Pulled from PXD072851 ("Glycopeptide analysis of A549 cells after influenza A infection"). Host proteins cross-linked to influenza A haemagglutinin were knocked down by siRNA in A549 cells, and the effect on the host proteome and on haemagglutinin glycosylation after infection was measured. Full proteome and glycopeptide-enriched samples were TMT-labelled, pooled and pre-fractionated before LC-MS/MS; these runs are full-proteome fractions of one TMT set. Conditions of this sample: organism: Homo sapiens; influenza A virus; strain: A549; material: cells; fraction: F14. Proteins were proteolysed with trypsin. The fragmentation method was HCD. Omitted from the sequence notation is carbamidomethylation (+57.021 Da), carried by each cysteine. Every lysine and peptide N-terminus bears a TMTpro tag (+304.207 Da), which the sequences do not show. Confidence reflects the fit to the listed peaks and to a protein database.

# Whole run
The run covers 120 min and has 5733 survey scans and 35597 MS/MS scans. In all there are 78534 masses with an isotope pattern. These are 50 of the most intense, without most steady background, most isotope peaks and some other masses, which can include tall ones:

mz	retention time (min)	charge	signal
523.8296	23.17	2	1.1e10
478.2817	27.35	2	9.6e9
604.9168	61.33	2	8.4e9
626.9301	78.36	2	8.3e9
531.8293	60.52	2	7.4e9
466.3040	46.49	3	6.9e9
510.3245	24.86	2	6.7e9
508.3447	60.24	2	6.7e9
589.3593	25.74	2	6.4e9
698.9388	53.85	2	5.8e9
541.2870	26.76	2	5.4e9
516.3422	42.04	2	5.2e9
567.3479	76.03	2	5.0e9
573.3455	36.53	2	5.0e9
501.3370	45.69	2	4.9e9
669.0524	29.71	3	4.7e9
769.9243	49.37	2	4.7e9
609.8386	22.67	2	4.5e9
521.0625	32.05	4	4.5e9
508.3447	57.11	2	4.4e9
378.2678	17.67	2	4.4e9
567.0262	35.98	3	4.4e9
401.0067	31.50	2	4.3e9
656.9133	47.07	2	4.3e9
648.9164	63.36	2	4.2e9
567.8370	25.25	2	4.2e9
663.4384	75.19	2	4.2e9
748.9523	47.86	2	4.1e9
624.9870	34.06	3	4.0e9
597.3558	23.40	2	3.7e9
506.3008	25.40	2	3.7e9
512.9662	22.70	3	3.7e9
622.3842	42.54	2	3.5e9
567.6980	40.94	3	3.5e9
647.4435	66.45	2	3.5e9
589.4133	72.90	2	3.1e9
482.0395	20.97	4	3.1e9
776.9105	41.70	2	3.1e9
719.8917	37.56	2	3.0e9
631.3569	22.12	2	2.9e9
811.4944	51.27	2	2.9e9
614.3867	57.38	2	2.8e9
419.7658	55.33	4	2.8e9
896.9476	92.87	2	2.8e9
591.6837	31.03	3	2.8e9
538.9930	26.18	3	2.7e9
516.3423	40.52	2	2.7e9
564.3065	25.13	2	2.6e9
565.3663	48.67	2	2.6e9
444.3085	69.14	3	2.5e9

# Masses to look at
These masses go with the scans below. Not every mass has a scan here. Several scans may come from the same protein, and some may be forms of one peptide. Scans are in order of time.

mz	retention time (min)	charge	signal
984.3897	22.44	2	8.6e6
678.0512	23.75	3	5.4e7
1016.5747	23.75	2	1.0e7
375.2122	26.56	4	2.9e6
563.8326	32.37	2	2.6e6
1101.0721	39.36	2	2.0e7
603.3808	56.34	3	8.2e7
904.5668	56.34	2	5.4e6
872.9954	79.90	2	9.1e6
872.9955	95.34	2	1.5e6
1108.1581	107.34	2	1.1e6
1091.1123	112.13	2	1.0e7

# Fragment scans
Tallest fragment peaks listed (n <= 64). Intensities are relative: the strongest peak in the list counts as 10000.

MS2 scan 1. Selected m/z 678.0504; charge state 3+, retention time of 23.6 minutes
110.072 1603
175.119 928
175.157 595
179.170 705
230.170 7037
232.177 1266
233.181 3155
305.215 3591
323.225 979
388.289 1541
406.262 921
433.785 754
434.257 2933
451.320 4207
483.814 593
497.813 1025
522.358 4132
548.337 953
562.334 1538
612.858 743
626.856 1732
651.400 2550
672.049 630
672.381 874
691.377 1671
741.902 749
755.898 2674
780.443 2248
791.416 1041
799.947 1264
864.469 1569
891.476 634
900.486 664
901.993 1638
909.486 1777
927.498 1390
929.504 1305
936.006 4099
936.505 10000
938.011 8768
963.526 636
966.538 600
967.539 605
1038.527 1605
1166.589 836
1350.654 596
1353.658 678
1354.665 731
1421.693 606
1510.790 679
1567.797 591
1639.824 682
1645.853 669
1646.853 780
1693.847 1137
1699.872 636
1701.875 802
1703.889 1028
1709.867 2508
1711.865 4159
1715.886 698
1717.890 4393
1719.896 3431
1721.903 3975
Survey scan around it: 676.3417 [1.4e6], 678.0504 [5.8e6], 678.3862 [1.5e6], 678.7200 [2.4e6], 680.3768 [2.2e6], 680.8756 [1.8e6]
Possible sequences:
1. EKQEEEEAK (confidence 0.99)
Interpreted peaks: y1 451.320, y2 522.358, y3 651.400, y4 780.443, y5 909.486, y6 1038.527, y7 1166.589, y8²⁺ 799.947, b1 434.257, b2²⁺ 433.785, b3²⁺ 497.813, b4²⁺ 562.334, b5²⁺ 626.856, b6²⁺ 691.377, b7 1510.790, b7²⁺ 755.898, b8²⁺ 791.416, y5-H2O 891.476, a1 406.262, prec-H2O³⁺ 672.049, prec-NH3³⁺ 672.381, intact tag 305.215

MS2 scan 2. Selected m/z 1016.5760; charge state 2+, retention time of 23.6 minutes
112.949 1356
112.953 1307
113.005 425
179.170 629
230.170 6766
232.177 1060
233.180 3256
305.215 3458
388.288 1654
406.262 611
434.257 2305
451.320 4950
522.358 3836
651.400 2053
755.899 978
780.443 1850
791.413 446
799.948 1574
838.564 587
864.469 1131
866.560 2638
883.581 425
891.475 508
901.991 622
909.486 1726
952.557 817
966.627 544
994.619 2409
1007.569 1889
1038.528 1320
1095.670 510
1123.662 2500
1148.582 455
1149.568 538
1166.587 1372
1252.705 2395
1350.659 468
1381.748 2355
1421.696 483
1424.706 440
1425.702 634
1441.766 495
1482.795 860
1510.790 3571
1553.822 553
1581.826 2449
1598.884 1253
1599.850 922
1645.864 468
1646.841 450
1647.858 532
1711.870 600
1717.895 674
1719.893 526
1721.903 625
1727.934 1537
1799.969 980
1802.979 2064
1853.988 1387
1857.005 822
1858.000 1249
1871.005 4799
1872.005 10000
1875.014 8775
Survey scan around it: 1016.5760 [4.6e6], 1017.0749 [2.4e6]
Same neutral mass as scan 1, in a different charge state and at about the same time. Shared peaks include scan 1's y1, y2, y3, y4, y5, y6, y7 and y8²⁺.
Possible sequences:
1. EKQEEEEAK (confidence 0.99)
Interpreted peaks: y1 451.320, y2 522.358, y3 651.400, y4 780.443, y5 909.486, y6 1038.528, y7 1166.587, y8 1598.884, y8²⁺ 799.948, b1 434.257, b2 866.560, b3 994.619, b4 1123.662, b5 1252.705, b6 1381.748, b7 1510.790, b7²⁺ 755.899, b8 1581.826, b8²⁺ 791.413, y5-H2O 891.475, y7-H2O 1148.582, y7-NH3 1149.568, a1 406.262, a2 838.564, a3 966.627, a4 1095.670, a7 1482.795, a8 1553.822, prec-H2O²⁺ 1007.569, intact tag 305.215

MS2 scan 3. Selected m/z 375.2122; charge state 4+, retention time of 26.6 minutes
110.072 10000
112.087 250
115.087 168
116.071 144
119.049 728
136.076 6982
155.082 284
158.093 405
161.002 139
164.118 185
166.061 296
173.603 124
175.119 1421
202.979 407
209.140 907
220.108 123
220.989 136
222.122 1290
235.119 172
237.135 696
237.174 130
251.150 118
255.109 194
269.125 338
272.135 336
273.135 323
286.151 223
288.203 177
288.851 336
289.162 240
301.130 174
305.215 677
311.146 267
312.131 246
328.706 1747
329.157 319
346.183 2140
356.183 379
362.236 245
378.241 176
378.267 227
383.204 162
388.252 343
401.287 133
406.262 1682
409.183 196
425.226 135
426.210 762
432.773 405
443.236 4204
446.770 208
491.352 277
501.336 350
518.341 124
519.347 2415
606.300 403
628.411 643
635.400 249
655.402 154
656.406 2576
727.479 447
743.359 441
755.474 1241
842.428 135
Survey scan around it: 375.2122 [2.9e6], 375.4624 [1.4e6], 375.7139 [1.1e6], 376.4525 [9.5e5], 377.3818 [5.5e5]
Possible sequences:
1. TIHVHYPGNR (confidence 0.99)
Interpreted peaks: y1 175.119, y2 289.162, y3 346.183, y4 443.236, y4²⁺ 222.122, y5 606.300, y6 743.359, y7 842.428, b1 406.262, b2 519.347, b3 656.406, b3²⁺ 328.706, b4 755.474, b4²⁺ 378.241, b5²⁺ 446.770, y1-NH3 158.093, y2-NH3 272.135, y3-NH3 329.157, y4-H2O 425.226, y4-NH3 426.210, b2-H2O 501.336, a1 378.267, a2 491.352, a3 628.411, a4 727.479, internal-PG 155.082, internal-HV-CO 209.140, internal-HV 237.135, internal-IH 251.150, internal-PGN 269.125, internal-HY-CO 273.135, internal-HY 301.130, imm H 110.072, imm R-NH3 112.087, imm Y 136.076, intact tag 305.215

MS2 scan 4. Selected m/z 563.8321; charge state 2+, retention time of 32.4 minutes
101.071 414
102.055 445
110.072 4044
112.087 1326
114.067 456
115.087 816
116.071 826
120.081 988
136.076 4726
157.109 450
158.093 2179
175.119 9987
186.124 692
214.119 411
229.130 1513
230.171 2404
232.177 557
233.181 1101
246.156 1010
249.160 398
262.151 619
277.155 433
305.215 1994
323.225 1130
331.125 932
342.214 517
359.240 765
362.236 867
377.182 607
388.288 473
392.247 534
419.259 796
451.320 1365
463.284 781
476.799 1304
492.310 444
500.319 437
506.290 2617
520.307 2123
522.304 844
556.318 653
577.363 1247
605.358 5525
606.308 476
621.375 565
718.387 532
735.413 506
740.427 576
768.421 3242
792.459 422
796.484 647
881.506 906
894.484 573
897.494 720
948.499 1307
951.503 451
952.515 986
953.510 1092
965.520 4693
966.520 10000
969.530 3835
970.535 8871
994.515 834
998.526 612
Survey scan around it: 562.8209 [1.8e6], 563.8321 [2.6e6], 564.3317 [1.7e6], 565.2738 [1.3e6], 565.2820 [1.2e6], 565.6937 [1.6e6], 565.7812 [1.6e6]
Possible sequences:
1. SNVYLAR (confidence 0.99)
Interpreted peaks: y1 175.119, y2 246.156, y3 359.240, y4 522.304, y5 621.375, y6 735.413, b1 392.247, b2 506.290, b3 605.358, b4 768.421, b5 881.506, y1-H2O 157.109, y1-NH3 158.093, y2-NH3 229.130, y3-NH3 342.214, y6-NH3 718.387, a3 577.363, a4 740.427, internal-NVY 377.182, imm R-NH3 112.087, imm Y 136.076, intact tag 305.215

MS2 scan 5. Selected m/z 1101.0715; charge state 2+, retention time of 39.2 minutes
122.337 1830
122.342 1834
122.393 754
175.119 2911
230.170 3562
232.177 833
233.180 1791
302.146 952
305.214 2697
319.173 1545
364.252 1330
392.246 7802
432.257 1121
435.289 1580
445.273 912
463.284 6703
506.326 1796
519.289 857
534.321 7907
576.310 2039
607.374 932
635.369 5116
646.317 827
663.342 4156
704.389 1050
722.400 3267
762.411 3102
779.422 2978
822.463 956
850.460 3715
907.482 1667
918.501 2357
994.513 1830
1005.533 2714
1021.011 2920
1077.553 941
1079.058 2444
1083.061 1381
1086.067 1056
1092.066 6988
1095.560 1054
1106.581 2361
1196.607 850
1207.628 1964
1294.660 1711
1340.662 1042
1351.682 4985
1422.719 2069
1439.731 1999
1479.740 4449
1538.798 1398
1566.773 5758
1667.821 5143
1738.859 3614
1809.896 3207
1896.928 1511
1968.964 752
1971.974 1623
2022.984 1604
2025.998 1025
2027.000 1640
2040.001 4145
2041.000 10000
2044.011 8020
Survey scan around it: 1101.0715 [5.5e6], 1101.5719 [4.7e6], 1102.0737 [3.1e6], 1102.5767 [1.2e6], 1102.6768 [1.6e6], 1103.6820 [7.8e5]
Possible sequences:
1. SAATSGAGSTTSGVVSGSLGSR (confidence 0.99)
Interpreted peaks: y1 175.119, y3 319.173, y4 432.257, y5 519.289, y6 576.310, y7 663.342, y8 762.411, y10 918.501, y11 1005.533, y12 1106.581, y13 1207.628, y14 1294.660, y15 1351.682, y16 1422.719, y17 1479.740, y18 1566.773, y19 1667.821, y20 1738.859, y21 1809.896, b1 392.246, b2 463.284, b3 534.321, b4 635.369, b5 722.400, b6 779.422, b7 850.460, b8 907.482, b9 994.513, b10 1095.560, b11 1196.607, b13 1340.662, b14 1439.731, b15 1538.798, y3-NH3 302.146, y7-NH3 646.317, b2-H2O 445.273, b5-H2O 704.389, b10-H2O 1077.553, a1 364.252, a2 435.289, a3 506.326, a4 607.374, a7 822.463, prec-H2O²⁺ 1092.066, intact tag 305.214

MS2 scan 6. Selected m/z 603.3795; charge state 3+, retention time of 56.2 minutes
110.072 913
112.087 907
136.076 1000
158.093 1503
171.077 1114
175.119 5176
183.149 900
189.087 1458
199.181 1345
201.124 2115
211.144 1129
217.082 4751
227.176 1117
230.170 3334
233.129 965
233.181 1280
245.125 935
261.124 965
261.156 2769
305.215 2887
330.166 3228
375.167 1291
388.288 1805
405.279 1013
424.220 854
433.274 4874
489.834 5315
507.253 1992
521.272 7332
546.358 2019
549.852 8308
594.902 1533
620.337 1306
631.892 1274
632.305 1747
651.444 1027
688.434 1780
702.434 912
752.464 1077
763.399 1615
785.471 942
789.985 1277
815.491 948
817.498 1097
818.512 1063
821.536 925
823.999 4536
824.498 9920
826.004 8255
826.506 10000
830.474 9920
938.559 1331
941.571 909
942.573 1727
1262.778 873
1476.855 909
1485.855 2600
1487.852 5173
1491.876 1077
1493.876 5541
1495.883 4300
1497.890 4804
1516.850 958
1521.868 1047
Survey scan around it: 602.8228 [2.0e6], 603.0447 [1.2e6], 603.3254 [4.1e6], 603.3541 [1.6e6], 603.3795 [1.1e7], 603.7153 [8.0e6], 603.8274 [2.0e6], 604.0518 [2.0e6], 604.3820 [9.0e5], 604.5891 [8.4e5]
Possible sequences:
1. QIKPLLSASSR (confidence 0.99)
Interpreted peaks: y1 175.119, y5 507.253, y6 620.337, y8 830.474, y9 1262.778, y9²⁺ 631.892, y10²⁺ 688.434, b1 433.274, b2 546.358, b3²⁺ 489.834, b5²⁺ 594.902, b6²⁺ 651.444, y1-NH3 158.093, y2-NH3 245.125, a1 405.279, imm R-NH3 112.087, intact tag 305.215

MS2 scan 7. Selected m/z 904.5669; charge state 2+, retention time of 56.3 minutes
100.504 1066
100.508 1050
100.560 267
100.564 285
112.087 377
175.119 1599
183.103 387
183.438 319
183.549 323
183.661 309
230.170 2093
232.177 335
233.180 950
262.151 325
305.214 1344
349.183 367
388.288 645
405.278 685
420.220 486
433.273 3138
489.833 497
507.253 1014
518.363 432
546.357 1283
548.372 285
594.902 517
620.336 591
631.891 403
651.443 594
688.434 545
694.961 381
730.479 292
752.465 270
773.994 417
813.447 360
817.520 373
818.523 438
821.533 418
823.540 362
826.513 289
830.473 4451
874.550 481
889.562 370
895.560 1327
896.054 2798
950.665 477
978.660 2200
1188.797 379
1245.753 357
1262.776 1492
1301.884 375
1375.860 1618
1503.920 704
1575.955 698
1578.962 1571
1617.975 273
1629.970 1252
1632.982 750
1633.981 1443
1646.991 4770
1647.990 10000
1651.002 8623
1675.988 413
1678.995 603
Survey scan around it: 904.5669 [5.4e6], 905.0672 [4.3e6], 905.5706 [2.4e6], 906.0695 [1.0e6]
Same neutral mass as scan 6, in a different charge state and at about the same time. Recurring here: that scan's b6²⁺, y1, y5, y6, y8, y9, y9²⁺ and y10²⁺.
Possible sequences:
1. QIKPLLSASSR (confidence 0.99)
Interpreted peaks: y1 175.119, y2 262.151, y3 349.183, y4 420.220, y5 507.253, y6 620.336, y8 830.473, y9 1262.776, y9²⁺ 631.891, y10 1375.860, y10²⁺ 688.434, b1 433.273, b2 546.357, b3 978.660, b5 1188.797, b5²⁺ 594.902, b6 1301.884, b6²⁺ 651.443, b7²⁺ 694.961, b8²⁺ 730.479, b9²⁺ 773.994, y8-NH3 813.447, y9-NH3 1245.753, a1 405.278, a2 518.363, a3 950.665, prec-H2O²⁺ 895.560, prec-NH3²⁺ 896.054, imm R-NH3 112.087, intact tag 305.214

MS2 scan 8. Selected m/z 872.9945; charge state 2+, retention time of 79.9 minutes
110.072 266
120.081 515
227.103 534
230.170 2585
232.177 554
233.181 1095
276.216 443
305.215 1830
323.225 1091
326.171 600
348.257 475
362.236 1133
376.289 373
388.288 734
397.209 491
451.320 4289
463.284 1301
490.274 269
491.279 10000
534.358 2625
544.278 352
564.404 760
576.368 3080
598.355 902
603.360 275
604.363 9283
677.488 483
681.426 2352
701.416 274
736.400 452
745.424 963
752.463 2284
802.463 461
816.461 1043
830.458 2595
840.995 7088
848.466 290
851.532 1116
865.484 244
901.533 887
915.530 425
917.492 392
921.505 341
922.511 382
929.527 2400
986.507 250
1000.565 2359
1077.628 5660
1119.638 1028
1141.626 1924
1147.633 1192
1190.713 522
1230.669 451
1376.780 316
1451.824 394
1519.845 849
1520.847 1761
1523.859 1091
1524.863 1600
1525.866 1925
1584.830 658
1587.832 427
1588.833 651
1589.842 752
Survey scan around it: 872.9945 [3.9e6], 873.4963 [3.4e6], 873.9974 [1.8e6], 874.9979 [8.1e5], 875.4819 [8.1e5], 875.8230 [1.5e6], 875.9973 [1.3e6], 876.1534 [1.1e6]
Possible sequences:
1. GEIPEVAFM(ox)K (confidence 0.99)
Interpreted peaks: y1 451.320, y2 598.355, y3 745.424, y4 816.461, y5 915.530, y7 1141.626, b1 362.236, b2 491.279, b3 604.363, b4 701.416, b5 830.458, b6 929.527, b7 1000.565, b8 1147.633, y2-CH4SO 534.358, y3-CH4SO 681.426, y4-CH4SO 752.463, y5-CH4SO 851.532, y7-CH4SO 1077.628, y8-CH4SO 1190.713, b9-CH4SO 1230.669, a2 463.284, a3 576.368, a5 802.463, a6 901.533, a8 1119.638, prec-CH4SO²⁺ 840.995, internal-PE 227.103, internal-PEV 326.171, internal-PEVA 397.209, internal-PEVAF 544.278, imm F 120.081, intact tag 305.215

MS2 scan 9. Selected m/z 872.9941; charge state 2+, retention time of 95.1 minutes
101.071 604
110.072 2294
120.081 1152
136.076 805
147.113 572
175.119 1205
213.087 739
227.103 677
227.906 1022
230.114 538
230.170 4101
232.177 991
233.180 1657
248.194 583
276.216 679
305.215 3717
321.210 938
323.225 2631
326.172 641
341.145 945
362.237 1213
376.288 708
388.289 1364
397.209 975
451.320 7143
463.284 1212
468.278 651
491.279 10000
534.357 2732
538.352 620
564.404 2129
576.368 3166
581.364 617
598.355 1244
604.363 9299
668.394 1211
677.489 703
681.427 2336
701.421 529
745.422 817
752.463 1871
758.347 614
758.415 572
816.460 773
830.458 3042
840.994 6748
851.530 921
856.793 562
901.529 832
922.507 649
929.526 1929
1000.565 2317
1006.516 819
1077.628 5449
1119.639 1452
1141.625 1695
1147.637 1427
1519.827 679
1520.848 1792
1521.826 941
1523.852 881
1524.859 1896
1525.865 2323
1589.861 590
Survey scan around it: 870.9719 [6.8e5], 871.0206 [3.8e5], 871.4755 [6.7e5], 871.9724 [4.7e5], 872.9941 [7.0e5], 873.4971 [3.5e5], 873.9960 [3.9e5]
Same precursor as scan 8, but 15 min later. Recurring here: that scan's b6, b7, b8, y1, y2, y3, y4 and y7.
Possible sequences:
1. GEIPEVAFM(ox)K (confidence 0.99)
Interpreted peaks: y1 451.320, y2 598.355, y3 745.422, y4 816.460, y7 1141.625, b1 362.237, b2 491.279, b3 604.363, b4 701.421, b5 830.458, b6 929.526, b7 1000.565, b8 1147.637, y2-CH4SO 534.357, y3-CH4SO 681.427, y4-CH4SO 752.463, y5-CH4SO 851.530, y7-CH4SO 1077.628, a2 463.284, a3 576.368, a6 901.529, a8 1119.639, prec-CH4SO²⁺ 840.994, internal-PE 227.103, internal-PEV 326.172, internal-PEVA 397.209, imm F 120.081, intact tag 305.215

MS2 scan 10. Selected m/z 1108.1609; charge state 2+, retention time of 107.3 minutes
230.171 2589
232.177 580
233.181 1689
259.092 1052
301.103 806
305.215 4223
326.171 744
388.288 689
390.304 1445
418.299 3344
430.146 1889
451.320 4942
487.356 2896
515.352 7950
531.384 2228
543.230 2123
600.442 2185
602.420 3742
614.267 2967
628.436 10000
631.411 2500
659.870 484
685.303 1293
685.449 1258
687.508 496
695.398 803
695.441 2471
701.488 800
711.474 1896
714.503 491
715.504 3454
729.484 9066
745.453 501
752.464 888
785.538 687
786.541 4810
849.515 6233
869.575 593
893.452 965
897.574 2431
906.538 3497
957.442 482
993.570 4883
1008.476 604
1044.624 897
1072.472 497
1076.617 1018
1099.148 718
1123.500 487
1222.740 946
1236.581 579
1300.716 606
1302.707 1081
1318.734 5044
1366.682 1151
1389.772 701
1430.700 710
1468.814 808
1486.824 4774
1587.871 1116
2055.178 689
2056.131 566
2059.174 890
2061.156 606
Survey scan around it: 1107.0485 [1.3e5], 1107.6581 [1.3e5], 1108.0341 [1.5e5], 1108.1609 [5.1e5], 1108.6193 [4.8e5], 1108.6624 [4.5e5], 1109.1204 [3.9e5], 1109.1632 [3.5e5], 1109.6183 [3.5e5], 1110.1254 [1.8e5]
Possible sequences:
1. PLLTPAPLDSGPGPFK (confidence 0.90)
Interpreted peaks: y1 451.320, y3 695.441, y4 752.464, y5 849.515, y6 906.538, y7 993.570, y10 1318.734, y10²⁺ 659.870, y11 1389.772, y12 1486.824, y13 1587.871, b2 515.352, b3 628.436, b4 729.484, b6 897.574, b9 1222.740, y10-H2O 1300.716, y12-H2O 1468.814, b4-H2O 711.474, a2 487.356, a3 600.442, a4 701.488, a6 869.575, prec-H2O²⁺ 1099.148, internal-PLD 326.171, intact tag 305.215

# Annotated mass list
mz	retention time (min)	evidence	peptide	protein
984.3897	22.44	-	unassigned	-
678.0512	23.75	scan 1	EKQEEEEAK	HUWE1
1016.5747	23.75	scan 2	EKQEEEEAK	HUWE1
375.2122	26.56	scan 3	TIHVHYPGNR	HUWE1
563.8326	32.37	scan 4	SNVYLAR	KMT2C
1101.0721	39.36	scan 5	SAATSGAGSTTSGVVSGSLGSR	HUWE1
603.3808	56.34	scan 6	QIKPLLSASSR	HUWE1
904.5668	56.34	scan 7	QIKPLLSASSR	HUWE1
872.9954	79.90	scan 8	GEIPEVAFM(ox)K	NXF1
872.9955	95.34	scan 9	GEIPEVAFM(ox)K	NXF1
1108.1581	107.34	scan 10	PLLTPAPLDSGPGPFK	KMT2C
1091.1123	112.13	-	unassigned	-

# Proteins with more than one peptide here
- Scans 1, 2, 3, 5, 6 and 7: 4 peptides of E3 ubiquitin-protein ligase HUWE1 (HUWE1, Q7Z6Z7). These scans cover residues 1048-1058, 1412-1420, 1844-1865 and 2560-2569 of its 4374 residues.
- Scans 4 and 10: 2 peptides of Histone-lysine N-methyltransferase 2C (KMT2C, Q8NEZ4). These scans cover residues 2029-2044 and 4771-4777 of its 4911 residues.